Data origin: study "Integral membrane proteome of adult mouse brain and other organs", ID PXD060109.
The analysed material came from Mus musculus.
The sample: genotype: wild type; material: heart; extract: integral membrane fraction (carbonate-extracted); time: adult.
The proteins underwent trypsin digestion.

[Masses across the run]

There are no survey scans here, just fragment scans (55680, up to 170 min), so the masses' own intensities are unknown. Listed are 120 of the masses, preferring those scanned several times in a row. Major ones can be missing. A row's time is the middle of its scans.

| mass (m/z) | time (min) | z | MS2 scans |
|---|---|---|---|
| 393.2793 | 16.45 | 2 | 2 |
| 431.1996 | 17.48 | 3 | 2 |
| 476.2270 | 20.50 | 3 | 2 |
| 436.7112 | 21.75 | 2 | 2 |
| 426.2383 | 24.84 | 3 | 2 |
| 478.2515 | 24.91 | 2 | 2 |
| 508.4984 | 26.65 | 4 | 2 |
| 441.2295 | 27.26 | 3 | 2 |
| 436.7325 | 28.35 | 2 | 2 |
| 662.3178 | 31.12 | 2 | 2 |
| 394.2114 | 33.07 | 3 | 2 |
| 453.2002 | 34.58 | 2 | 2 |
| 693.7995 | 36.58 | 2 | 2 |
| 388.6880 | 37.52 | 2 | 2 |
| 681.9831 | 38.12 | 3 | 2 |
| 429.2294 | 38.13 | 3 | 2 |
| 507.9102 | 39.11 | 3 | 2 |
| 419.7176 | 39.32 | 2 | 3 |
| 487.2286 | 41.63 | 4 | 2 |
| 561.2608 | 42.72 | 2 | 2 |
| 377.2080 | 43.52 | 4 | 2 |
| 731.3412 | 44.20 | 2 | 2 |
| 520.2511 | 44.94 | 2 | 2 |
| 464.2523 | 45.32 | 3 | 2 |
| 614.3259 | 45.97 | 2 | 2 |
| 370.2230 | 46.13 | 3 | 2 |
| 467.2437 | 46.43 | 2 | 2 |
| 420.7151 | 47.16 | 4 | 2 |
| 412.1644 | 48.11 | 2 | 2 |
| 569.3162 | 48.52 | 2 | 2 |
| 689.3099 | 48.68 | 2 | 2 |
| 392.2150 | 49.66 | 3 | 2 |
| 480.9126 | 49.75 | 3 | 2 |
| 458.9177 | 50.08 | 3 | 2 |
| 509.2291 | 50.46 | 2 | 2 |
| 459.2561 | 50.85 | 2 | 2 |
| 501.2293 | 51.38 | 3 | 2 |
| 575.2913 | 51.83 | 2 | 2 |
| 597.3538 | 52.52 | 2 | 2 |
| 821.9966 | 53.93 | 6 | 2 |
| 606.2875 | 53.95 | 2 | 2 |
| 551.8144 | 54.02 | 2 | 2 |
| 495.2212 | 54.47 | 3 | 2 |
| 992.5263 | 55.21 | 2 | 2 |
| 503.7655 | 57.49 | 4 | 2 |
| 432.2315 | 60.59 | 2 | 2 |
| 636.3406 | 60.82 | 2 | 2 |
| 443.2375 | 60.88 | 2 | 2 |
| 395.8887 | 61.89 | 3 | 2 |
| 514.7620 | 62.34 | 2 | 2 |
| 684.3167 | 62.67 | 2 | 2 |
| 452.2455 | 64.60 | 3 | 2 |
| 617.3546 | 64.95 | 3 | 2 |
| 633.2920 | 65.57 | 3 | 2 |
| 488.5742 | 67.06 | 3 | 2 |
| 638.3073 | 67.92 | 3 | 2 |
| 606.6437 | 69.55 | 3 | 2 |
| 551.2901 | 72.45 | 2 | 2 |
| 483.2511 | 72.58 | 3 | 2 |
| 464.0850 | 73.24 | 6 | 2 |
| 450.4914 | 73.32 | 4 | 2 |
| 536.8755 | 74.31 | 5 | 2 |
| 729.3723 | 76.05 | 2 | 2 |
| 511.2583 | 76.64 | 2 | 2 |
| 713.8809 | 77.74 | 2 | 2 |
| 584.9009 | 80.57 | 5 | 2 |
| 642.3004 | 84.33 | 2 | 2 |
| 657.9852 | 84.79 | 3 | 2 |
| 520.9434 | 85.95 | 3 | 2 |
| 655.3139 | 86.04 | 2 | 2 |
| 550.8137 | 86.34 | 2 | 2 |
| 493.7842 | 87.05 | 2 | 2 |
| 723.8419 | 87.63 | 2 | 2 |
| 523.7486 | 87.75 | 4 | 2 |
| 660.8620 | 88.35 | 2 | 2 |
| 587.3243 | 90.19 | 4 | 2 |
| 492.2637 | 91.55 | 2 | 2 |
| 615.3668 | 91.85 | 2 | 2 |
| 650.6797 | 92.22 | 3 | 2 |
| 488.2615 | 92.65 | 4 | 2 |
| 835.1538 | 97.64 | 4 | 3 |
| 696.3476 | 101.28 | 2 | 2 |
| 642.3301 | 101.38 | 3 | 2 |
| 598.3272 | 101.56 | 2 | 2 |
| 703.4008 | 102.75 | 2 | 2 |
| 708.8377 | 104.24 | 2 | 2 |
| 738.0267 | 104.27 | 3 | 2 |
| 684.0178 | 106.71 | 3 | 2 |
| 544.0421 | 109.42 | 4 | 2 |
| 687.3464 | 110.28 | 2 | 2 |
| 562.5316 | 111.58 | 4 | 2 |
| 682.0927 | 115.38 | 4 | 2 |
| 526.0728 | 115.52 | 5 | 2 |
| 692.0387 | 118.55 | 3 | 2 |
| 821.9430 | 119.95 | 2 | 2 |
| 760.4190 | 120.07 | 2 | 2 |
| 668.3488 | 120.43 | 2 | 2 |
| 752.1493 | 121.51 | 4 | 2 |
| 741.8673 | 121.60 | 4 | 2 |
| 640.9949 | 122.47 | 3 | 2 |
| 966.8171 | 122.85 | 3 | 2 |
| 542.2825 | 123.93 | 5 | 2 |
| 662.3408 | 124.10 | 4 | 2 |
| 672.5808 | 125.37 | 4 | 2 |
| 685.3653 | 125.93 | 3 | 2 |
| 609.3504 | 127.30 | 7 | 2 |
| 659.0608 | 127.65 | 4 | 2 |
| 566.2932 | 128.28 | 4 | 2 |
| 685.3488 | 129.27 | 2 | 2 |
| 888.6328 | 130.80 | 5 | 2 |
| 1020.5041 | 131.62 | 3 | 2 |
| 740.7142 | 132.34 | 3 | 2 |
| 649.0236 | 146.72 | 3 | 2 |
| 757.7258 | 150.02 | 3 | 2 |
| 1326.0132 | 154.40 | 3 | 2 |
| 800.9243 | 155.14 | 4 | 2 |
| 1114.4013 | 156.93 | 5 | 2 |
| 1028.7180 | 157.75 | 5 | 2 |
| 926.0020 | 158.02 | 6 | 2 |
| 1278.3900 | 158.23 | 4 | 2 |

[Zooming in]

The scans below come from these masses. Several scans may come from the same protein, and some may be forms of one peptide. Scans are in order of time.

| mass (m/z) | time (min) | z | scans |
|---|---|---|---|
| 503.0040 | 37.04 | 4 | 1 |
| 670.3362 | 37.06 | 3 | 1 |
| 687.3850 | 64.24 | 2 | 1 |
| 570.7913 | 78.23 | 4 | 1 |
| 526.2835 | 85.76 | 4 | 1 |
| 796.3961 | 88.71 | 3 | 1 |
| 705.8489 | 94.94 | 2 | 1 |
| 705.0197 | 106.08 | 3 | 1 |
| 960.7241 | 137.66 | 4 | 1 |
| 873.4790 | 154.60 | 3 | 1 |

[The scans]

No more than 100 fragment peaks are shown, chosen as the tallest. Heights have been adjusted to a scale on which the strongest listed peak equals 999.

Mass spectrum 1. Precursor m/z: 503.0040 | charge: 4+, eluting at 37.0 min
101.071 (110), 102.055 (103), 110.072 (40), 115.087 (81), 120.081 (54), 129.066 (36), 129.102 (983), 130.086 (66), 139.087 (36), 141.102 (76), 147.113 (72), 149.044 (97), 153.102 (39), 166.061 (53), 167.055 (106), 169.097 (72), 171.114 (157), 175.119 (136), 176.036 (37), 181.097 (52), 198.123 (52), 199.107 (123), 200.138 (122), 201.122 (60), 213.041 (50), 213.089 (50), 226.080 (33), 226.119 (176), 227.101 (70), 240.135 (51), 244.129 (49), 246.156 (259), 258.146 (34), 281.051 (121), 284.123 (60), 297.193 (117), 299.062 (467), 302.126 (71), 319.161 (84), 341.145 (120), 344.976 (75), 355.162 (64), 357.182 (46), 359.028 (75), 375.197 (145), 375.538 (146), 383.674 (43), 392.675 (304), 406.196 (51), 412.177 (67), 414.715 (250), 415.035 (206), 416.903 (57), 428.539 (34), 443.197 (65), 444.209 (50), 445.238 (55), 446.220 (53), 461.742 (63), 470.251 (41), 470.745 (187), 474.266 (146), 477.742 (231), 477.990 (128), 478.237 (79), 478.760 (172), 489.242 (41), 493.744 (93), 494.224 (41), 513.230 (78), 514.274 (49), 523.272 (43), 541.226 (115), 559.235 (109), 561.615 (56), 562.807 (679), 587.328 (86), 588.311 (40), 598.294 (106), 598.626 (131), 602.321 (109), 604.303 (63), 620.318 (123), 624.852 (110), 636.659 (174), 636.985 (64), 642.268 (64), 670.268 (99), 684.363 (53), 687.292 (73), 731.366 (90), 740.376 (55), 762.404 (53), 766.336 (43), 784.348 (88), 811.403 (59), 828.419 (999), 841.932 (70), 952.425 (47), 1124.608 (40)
Candidates, best first:
  TPQDAEKDPAKPEQVEAR: 99%
Interpreted peaks: 101.071 Q immonium, 102.055 E immonium, 171.114 a(2), 175.119 y(1), 181.097 b(2)-H2O, 199.107 b(2), 246.156 y(2), 284.123 int. DPA, 297.193 int. PAK, 341.145 int. PQD, 355.162 int. PEQ, 357.182 y(3)-H2O, 375.197 y(3), 375.538 y(10)^3, 406.196 y(7)-NH3^2, 414.715 y(7)^2, 443.197 b(8)^2, 444.209 int. DAEK, 470.251 y(8)-NH3^2, 474.266 y(4), 477.742 y(17)^4, 477.990 y(17)^4+i, 478.237 y(17)^4+2i, 478.760 y(8)^2, 513.230 b(5), 514.274 y(9)^2, 523.272 y(14)^3, 541.226 int. PQDAE, 561.615 y(15)^3, 562.807 y(10)^2, 602.321 y(5), 604.303 y(16)^3, 620.318 y(11)^2, 636.659 y(17)^3, 642.268 b(6), 684.363 y(12)^2, 731.366 y(6), 740.376 y(13)-NH3^2, 811.403 y(7)-NH3, 828.419 y(7), 1124.608 y(10)

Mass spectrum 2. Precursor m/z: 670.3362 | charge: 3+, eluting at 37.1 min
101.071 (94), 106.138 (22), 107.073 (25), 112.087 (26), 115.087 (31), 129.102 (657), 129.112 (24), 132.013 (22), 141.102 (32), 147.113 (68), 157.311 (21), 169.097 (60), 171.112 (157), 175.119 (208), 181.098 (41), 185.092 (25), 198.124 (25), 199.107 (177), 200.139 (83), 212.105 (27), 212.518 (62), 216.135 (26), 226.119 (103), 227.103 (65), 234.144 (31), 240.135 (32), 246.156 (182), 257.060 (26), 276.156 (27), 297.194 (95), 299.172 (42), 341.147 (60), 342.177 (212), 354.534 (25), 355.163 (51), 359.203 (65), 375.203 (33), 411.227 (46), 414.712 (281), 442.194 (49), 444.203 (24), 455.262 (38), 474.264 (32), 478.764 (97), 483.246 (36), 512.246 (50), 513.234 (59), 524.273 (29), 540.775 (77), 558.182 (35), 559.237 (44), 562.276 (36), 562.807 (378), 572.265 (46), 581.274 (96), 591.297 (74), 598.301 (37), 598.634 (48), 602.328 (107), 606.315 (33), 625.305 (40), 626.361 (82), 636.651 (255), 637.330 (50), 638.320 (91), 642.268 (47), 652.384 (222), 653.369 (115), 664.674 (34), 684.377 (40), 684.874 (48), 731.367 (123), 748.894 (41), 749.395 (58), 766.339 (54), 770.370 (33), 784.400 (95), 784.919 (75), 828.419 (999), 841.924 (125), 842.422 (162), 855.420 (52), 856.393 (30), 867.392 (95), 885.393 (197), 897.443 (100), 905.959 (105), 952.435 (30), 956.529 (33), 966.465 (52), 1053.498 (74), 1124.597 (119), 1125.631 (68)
The same neutral mass as scan 1, in a different charge state and at about the same time. Shared peaks include scan 1's y(6), y(7), y(7)^2, y(8)^2, y(10), y(10)^2, y(12)^2 and y(17)^3.
Candidates, best first:
  TPQDAEKDPAKPEQVEAR: 99%
Interpreted peaks: 101.071 Q immonium, 112.087 R-NH3 immonium, 129.112 R immonium, 141.102 int. PA-CO, 169.097 int. PA, 171.112 a(2), 175.119 y(1), 181.098 b(2)-H2O, 198.124 int. PQ-CO, 199.107 b(2), 200.139 int. AK, 226.119 int. PQ, 227.103 int. PE, 246.156 y(2), 297.194 int. PAK, 299.172 a(3), 341.147 int. PQD, 355.163 int. PEQ, 375.203 y(3), 414.712 y(7)^2, 442.194 b(4), 474.264 y(4), 478.764 y(8)^2, 513.234 b(5), 562.807 y(10)^2, 591.297 b(11)^2, 602.328 y(5), 636.651 y(17)^3, 642.268 b(6), 684.377 y(12)^2, 684.874 y(12)^2+i, 731.367 y(6), 748.894 y(13)^2, 749.395 y(13)^2+i, 770.370 b(7), 784.400 y(14)^2, 828.419 y(7), 841.924 y(15)^2, 842.422 y(15)^2+i, 867.392 b(8)-H2O, 885.393 b(8), 897.443 y(16)-NH3^2, 905.959 y(16)^2, 956.529 y(8), 1053.498 b(10), 1124.597 y(10)

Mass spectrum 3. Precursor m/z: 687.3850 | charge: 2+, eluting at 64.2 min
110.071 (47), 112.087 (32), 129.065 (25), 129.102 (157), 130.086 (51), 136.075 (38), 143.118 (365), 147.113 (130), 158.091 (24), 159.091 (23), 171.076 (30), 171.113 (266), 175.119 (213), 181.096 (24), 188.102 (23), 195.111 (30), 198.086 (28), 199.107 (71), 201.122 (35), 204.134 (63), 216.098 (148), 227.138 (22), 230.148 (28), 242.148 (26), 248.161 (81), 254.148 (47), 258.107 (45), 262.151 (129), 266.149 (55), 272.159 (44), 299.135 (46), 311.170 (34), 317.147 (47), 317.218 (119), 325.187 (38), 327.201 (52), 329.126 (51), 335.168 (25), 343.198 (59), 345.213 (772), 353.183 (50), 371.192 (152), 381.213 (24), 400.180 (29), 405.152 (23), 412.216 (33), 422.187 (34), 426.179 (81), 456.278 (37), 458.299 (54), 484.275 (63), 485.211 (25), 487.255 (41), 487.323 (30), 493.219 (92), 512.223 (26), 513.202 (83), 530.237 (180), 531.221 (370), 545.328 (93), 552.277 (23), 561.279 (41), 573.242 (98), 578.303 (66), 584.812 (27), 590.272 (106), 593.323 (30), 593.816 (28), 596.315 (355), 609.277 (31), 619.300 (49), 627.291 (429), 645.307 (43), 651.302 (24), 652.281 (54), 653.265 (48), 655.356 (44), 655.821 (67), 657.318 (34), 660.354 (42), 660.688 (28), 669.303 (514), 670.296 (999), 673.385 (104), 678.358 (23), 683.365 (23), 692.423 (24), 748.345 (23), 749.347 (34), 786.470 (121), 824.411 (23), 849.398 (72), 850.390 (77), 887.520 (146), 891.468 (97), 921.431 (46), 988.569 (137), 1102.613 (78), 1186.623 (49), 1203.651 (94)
Candidates, best first:
  AVTNTTLQSIPTK: 99%
Interpreted peaks: 129.102 y(1)-H2O, 130.086 y(1)-NH3, 143.118 a(2), 147.113 y(1), 171.113 b(2), 230.148 y(2)-H2O, 248.161 y(2), 254.148 b(3)-H2O, 272.159 b(3), 299.135 int. TNT-H2O, 317.147 int. TNT, 325.187 int. TLQ-H2O, 327.201 y(3)-H2O, 343.198 int. TLQ, 345.213 y(3), 458.299 y(4), 487.255 b(5), 545.328 y(5), 593.323 y(11)-H2O^2, 593.816 y(11)-NH3^2, 673.385 y(6), 683.365 b(7)-H2O, 786.470 y(7), 887.520 y(8), 988.569 y(9), 1102.613 y(10), 1186.623 y(11)-NH3, 1203.651 y(11)

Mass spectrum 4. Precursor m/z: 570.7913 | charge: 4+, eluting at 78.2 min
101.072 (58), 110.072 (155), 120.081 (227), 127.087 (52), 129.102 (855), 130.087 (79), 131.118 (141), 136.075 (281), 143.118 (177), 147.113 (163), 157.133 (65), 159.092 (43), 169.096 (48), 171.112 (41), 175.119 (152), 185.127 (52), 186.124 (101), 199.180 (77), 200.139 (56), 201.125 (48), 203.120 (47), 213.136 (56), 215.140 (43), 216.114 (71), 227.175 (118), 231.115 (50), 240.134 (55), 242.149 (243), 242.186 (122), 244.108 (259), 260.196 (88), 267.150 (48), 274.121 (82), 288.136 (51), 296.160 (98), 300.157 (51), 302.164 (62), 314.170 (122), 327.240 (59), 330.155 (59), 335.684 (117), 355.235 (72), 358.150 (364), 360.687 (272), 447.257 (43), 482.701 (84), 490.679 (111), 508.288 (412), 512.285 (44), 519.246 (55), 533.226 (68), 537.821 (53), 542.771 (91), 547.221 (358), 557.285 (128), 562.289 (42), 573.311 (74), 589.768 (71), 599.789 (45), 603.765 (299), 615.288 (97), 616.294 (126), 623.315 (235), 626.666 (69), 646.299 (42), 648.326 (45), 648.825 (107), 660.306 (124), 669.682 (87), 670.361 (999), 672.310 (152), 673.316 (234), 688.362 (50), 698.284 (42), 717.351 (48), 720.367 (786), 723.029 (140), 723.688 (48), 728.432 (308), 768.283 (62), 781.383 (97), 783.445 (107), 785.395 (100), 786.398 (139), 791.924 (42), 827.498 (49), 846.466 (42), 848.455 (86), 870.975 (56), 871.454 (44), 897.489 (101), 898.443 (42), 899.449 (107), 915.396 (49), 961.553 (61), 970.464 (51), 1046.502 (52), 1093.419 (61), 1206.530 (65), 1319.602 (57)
Candidates, best first:
  IC(+57.02)EHGTHEELLLKPN(+0.98)GLYR: 99%
Interpreted peaks: 110.072 H immonium, 136.075 Y immonium, 175.119 y(1), 274.121 b(2), 360.687 y(6)^2, 482.701 b(8)^2, 508.288 y(4), 537.821 y(9)^2, 547.221 b(9)^2, 603.765 b(10)^2, 623.315 y(5), 626.666 y(16)^3, 648.326 b(17)^3, 660.306 b(11)^2, 669.682 y(17)^3, 698.284 b(6), 720.367 y(6), 723.029 y(18)^3, 791.924 y(13)^2, 848.455 y(7), 870.975 y(15)^2, 961.553 y(8), 1206.530 b(10), 1319.602 b(11)

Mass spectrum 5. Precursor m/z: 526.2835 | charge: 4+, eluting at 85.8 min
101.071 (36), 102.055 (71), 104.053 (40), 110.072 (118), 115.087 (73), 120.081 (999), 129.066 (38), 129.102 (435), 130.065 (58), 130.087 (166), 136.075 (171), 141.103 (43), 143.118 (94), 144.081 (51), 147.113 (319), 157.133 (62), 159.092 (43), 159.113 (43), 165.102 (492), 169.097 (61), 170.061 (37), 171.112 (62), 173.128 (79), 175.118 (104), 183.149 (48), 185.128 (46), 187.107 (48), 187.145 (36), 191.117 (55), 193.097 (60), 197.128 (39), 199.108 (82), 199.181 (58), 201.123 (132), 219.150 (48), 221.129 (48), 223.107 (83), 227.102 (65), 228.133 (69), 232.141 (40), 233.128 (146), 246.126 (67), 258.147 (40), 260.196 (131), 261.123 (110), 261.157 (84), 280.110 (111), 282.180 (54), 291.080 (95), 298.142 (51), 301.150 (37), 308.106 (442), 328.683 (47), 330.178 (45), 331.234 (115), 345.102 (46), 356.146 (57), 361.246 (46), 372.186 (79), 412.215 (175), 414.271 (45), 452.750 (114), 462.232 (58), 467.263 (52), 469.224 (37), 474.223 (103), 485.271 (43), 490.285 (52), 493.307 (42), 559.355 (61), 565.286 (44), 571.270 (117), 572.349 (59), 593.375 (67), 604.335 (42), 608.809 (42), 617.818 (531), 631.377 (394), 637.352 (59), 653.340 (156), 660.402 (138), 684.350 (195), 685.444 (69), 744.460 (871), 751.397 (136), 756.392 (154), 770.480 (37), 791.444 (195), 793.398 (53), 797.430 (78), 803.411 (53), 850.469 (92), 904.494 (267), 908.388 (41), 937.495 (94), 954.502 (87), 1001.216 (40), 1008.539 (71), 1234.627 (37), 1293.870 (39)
Candidates, best first:
  SKEEPLLAPEENKFETLK: 90%
Interpreted peaks: 102.055 E immonium, 120.081 F immonium, 129.102 y(1)-H2O, 130.087 y(1)-NH3, 147.113 y(1), 199.108 b(2)-NH3, 260.196 y(2), 282.180 int. LAP, 298.142 int. APE, 356.146 int. EEP, 361.246 y(3), 372.186 int. ENK, 412.215 y(10)^3, 469.224 int. EEPL, 474.223 b(4), 490.285 y(4), 571.270 b(5), 608.809 y(10)-H2O^2, 617.818 y(10)^2, 637.352 y(5), 653.340 y(11)^2, 684.350 b(6), 797.430 b(7), 850.469 b(8)-H2O, 1008.539 y(8), 1234.627 y(10)

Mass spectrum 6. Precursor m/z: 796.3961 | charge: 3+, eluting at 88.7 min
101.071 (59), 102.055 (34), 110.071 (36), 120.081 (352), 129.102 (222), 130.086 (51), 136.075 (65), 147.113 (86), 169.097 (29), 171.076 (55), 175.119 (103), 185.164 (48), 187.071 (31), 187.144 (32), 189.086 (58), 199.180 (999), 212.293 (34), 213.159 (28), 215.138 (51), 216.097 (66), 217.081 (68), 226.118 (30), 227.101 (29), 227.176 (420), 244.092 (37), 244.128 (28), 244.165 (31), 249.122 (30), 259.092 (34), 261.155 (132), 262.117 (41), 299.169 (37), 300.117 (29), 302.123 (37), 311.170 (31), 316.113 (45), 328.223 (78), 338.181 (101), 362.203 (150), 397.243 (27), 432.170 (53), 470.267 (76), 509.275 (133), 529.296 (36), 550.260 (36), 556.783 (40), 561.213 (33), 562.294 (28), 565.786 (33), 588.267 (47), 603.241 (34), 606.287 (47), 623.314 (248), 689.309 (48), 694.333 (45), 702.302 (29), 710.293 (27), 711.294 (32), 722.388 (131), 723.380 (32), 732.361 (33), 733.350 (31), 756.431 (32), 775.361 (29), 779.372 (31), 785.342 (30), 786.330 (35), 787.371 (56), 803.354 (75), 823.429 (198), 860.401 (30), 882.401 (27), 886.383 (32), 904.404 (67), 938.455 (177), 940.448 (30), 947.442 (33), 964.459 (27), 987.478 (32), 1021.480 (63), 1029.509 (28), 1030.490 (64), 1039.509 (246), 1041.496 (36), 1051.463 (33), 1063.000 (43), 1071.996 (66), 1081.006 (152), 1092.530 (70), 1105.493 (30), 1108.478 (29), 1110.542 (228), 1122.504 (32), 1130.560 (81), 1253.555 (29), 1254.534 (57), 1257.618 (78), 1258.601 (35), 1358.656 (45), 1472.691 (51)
Candidates, best first:
  LITSQDEKNTFATDTVNFTNK: 99%
Interpreted peaks: 101.071 Q immonium, 102.055 E immonium, 120.081 F immonium, 129.102 y(1)-H2O, 130.086 y(1)-NH3, 147.113 y(1), 171.076 int. TS-H2O, 187.144 int. IT-CO, 189.086 int. TS, 199.180 a(2), 215.138 int. IT, 216.097 int. SQ, 217.081 int. TD, 227.176 b(2), 244.092 int. QD, 244.128 y(2)-NH3, 249.122 int. TF, 261.155 y(2), 262.117 int. NF, 328.223 b(3), 362.203 y(3), 397.243 b(4)-H2O, 432.170 int. TSQD, 509.275 y(4), 556.783 b(10)-H2O^2, 565.786 b(10)^2, 606.287 y(5)-NH3, 623.314 y(5), 722.388 y(6), 787.371 b(7), 823.429 y(7), 938.455 y(8), 1021.480 y(9)-H2O, 1029.509 b(9), 1030.490 y(18)^2, 1039.509 y(9), 1071.996 y(19)-H2O^2, 1081.006 y(19)^2, 1092.530 y(10)-H2O, 1110.542 y(10), 1130.560 b(10), 1257.618 y(11), 1358.656 y(12), 1472.691 y(13)

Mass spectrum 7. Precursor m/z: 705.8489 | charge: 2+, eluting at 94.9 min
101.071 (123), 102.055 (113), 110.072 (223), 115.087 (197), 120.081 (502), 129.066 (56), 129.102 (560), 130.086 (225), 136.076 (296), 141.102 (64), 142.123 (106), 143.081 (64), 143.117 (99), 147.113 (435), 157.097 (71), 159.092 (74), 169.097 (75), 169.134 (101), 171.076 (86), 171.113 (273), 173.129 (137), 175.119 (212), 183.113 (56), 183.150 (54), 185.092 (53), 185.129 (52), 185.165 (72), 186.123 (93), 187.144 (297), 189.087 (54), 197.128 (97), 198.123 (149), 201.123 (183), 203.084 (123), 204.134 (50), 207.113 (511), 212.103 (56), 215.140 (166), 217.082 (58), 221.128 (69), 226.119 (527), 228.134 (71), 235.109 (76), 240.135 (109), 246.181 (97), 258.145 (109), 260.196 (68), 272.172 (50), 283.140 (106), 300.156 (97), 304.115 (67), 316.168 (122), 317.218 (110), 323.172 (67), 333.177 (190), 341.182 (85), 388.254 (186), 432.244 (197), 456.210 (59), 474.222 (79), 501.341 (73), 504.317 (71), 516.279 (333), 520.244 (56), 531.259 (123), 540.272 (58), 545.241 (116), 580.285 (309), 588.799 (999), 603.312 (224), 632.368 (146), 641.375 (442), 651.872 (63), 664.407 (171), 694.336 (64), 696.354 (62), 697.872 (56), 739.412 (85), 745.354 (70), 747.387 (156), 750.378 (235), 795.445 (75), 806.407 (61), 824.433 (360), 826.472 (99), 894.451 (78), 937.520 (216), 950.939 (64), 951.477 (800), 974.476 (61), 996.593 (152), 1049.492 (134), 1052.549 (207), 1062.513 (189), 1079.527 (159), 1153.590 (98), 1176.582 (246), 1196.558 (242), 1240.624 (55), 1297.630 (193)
Candidates, best first:
  SFPQGFDTVVGEK: 99%
Interpreted peaks: 101.071 Q immonium, 102.055 E immonium, 120.081 F immonium, 129.102 y(1)-H2O, 130.086 y(1)-NH3, 147.113 y(1), 207.113 a(2), 235.109 b(2), 258.145 y(2)-H2O, 283.140 int. PQG, 333.177 y(3), 432.244 y(4), 540.272 y(10)^2, 580.285 y(11)-NH3^2, 588.799 y(11)^2, 632.368 y(6), 747.387 y(7), 894.451 y(8), 951.477 y(9), 1062.513 y(10)-NH3, 1079.527 y(10), 1176.582 y(11)

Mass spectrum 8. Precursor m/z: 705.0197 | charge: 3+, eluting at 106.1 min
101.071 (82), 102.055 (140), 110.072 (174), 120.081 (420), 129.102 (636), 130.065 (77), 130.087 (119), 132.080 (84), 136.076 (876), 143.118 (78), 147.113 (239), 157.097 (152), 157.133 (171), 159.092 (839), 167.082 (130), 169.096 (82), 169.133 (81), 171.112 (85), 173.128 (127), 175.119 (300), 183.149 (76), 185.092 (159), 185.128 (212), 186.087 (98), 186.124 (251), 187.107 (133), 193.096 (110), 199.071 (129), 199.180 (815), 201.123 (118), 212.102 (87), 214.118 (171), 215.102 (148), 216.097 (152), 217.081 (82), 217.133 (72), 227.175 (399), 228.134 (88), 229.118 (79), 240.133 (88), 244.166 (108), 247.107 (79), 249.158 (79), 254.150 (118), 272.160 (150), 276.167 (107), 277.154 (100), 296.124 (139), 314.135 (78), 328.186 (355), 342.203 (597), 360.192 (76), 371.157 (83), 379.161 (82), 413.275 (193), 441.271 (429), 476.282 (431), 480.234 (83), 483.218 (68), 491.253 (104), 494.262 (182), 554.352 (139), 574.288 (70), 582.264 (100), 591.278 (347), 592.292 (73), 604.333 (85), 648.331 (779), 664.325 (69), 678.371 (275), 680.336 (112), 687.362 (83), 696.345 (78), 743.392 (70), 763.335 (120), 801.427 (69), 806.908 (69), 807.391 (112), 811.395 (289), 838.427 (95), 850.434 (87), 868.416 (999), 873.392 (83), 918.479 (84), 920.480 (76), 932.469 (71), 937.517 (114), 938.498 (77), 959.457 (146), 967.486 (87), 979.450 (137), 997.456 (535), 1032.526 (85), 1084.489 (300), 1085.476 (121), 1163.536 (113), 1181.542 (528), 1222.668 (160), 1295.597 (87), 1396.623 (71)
Candidates, best first:
  IIDVIYTNPSEGYGDSLTR: 99%
Interpreted peaks: 102.055 E immonium, 136.076 Y immonium, 157.097 int. PS-CO, 167.082 int. PS-H2O, 173.128 int. SL-CO, 175.119 y(1), 185.092 int. PS, 186.124 y(3)-H2O^2, 187.107 int. DV-CO, 199.071 int. SE-H2O, 199.180 a(2), 201.123 int. SL, 212.102 int. NP, 215.102 int. DV, 216.097 int. TN, 217.081 int. SE, 227.175 b(2), 229.118 int. ID, 249.158 int. IY-CO, 276.167 y(2), 277.154 int. IY, 296.124 int. PSE-H2O, 314.135 int. PSE, 328.186 int. IDV, 342.203 b(3), 371.157 int. PSEG, 379.161 int. YTN, 413.275 a(4), 441.271 b(4), 476.282 y(4), 491.253 int. DVIY, 554.352 b(5), 574.288 y(5)-NH3, 591.278 y(11)^2, 648.331 y(6), 811.395 y(7), 868.416 y(8), 979.450 y(9)-H2O, 997.456 y(9), 1084.489 y(10), 1163.536 y(11)-H2O, 1181.542 y(11), 1295.597 y(12), 1396.623 y(13)

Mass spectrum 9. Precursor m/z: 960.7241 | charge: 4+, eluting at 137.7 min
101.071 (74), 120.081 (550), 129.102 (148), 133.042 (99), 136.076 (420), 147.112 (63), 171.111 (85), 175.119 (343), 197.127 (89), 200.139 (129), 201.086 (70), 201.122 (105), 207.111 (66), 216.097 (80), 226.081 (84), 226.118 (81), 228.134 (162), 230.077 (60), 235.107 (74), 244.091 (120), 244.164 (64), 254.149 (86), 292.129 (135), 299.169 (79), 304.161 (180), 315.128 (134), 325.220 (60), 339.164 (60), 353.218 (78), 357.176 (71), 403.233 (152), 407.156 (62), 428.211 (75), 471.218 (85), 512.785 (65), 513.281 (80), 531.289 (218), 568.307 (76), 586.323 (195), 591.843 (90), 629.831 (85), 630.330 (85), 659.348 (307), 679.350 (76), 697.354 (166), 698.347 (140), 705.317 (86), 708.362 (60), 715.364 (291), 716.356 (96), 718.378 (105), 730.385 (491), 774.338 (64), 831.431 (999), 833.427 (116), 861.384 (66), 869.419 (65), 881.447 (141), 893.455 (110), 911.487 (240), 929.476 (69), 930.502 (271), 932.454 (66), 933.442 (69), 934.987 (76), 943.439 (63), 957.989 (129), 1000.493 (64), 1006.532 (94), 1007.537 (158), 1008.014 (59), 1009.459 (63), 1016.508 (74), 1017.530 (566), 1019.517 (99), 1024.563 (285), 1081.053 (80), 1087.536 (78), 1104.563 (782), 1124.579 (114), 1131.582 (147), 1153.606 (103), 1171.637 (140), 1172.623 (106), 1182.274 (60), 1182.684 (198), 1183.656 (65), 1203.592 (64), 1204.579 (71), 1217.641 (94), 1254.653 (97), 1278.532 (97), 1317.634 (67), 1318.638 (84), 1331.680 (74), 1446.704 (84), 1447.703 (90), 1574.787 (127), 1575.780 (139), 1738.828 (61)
Candidates, best first:
  IGTVSQEPVLFSC(+57.02)SVAENIAYGADNLSSVTAQQVER: 99%
Interpreted peaks: 101.071 Q immonium, 120.081 F immonium, 133.042 C(cam) immonium, 136.076 Y immonium, 171.111 b(2), 175.119 y(1), 197.127 int. PV, 200.139 int. NI-CO, 201.086 int. AE, 201.122 int. TV, 207.111 int. FS-CO, 216.097 int. SQ, 226.081 int. EN-H2O, 228.134 int. NI, 230.077 int. DN, 235.107 int. FS, 244.091 int. EN, 244.164 a(3), 254.149 b(3)-H2O, 292.129 int. AYG, 299.169 int. NIA, 304.161 y(2), 315.128 int. AEN, 339.164 int. ENI-H2O, 353.218 b(4)-H2O, 357.176 int. ENI, 403.233 y(3), 407.156 int. YGAD, 428.211 int. AENI, 513.281 y(4)-H2O, 531.289 y(4), 568.307 b(6)-H2O, 586.323 b(6), 659.348 y(5), 697.354 b(7)-H2O, 715.364 b(7), 730.385 y(6), 831.431 y(7), 869.419 y(16)^2, 911.487 b(9), 930.502 y(8), 932.454 y(35)^4, 1000.493 y(9)-NH3, 1007.537 b(10)-NH3, 1017.530 y(9), 1024.563 b(10), 1087.536 y(10)-NH3, 1104.563 y(10), 1171.637 b(11), 1217.641 y(11), 1331.680 y(12), 1446.704 y(13), 1447.703 y(13)+i, 1574.787 y(15), 1575.780 y(15)+i

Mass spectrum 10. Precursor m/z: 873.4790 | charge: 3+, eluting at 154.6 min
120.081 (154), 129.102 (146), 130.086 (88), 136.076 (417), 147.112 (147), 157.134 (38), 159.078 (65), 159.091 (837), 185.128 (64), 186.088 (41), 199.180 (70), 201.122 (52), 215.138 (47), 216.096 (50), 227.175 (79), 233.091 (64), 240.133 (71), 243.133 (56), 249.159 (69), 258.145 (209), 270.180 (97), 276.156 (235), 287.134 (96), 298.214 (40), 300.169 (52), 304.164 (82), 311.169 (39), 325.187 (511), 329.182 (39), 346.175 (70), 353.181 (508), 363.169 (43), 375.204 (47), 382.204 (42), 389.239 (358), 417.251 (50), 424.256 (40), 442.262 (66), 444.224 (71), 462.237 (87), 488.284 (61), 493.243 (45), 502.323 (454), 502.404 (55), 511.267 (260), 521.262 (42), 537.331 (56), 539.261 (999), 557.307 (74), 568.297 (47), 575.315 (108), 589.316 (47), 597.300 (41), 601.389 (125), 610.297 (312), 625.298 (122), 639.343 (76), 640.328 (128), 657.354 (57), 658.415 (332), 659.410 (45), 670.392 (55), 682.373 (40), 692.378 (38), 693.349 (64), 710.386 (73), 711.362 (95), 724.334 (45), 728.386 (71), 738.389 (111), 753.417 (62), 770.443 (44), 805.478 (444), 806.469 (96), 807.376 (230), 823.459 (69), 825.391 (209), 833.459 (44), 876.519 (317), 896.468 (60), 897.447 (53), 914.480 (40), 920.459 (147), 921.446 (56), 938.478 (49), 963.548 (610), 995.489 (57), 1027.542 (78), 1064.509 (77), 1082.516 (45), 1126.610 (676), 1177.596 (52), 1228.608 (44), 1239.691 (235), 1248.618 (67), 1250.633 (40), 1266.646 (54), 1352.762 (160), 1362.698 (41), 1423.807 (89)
Candidates, best first:
  (-17.03)-QGALWANTLGSLALLYSAFGVIIEK: 99%
Interpreted peaks: 120.081 F immonium, 129.102 y(1)-H2O, 130.086 y(1)-NH3, 136.076 Y immonium, 147.112 y(1), 157.134 int. AL-CO, 159.078 int. SA, 159.091 W immonium, 185.128 int. AL, 186.088 int. AN, 199.180 int. LL-CO, 201.122 int. SL, 215.138 int. TL, 216.096 int. NT, 227.175 int. LL, 243.133 int. IE, 258.145 y(2)-H2O, 270.180 int. GVI, 276.156 y(2), 287.134 int. ANT, 298.214 int. LAL, 300.169 int. LW, 304.164 int. FGV, 311.169 int. NTL-H2O, 325.187 a(4), 329.182 int. NTL, 353.181 b(4), 375.204 int. AFGV, 389.239 y(3), 417.251 int. FGVI, 502.323 y(4), 511.267 a(5), 539.261 b(5), 601.389 y(5), 610.297 b(6), 658.415 y(6), 724.334 b(7), 805.478 y(7), 807.376 b(8)-H2O, 825.391 b(8), 876.519 y(8), 920.459 b(9)-H2O, 921.446 b(9)-NH3, 938.478 b(9), 963.548 y(9), 995.489 b(10), 1064.509 b(11)-H2O, 1082.516 b(11), 1126.610 y(10), 1177.596 b(12)-H2O, 1239.691 y(11), 1248.618 b(13)-H2O, 1266.646 b(13), 1352.762 y(12), 1362.698 b(14)-NH3, 1423.807 y(13)

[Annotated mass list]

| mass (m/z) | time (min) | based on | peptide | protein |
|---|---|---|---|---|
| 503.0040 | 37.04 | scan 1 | TPQDAEKDPAKPEQVEAR | Plin3 |
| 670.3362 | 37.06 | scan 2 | TPQDAEKDPAKPEQVEAR | Plin3 |
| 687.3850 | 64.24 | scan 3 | AVTNTTLQSIPTK | Ppp1r3a |
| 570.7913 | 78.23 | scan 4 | IC(+57.02)EHGTHEELLLKPN(+0.98)GLYR | Abcb10 |
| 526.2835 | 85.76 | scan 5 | SKEEPLLAPEENKFETLK | Ppp1r3a |
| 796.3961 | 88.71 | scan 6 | LITSQDEKNTFATDTVNFTNK | Ppp1r3a |
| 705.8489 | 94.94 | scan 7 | SFPQGFDTVVGEK | Abcb10 |
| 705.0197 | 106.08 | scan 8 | IIDVIYTNPSEGYGDSLTR | Abcb10 |
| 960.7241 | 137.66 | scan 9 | IGTVSQEPVLFSC(+57.02)SVAENIAYGADNLSSVTAQQVER | Abcb10 |
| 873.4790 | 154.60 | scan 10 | (-17.03)-QGALWANTLGSLALLYSAFGVIIEK | Timm23 |

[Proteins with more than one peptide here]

- Scans 3, 5 and 6: 3 peptides of Protein phosphatase 1 regulatory subunit 3A (Ppp1r3a, Q99MR9). These scans cover residues 263-280, 329-349 and 909-921 of its 1089 residues.
- Scans 4, 7, 8 and 9: 4 peptides of ATP-binding cassette sub-family B member 10, mitochondrial (Abcb10, Q9JI39). These scans cover residues 160-178, 535-570, 583-595 and 674-692 of its 715 residues.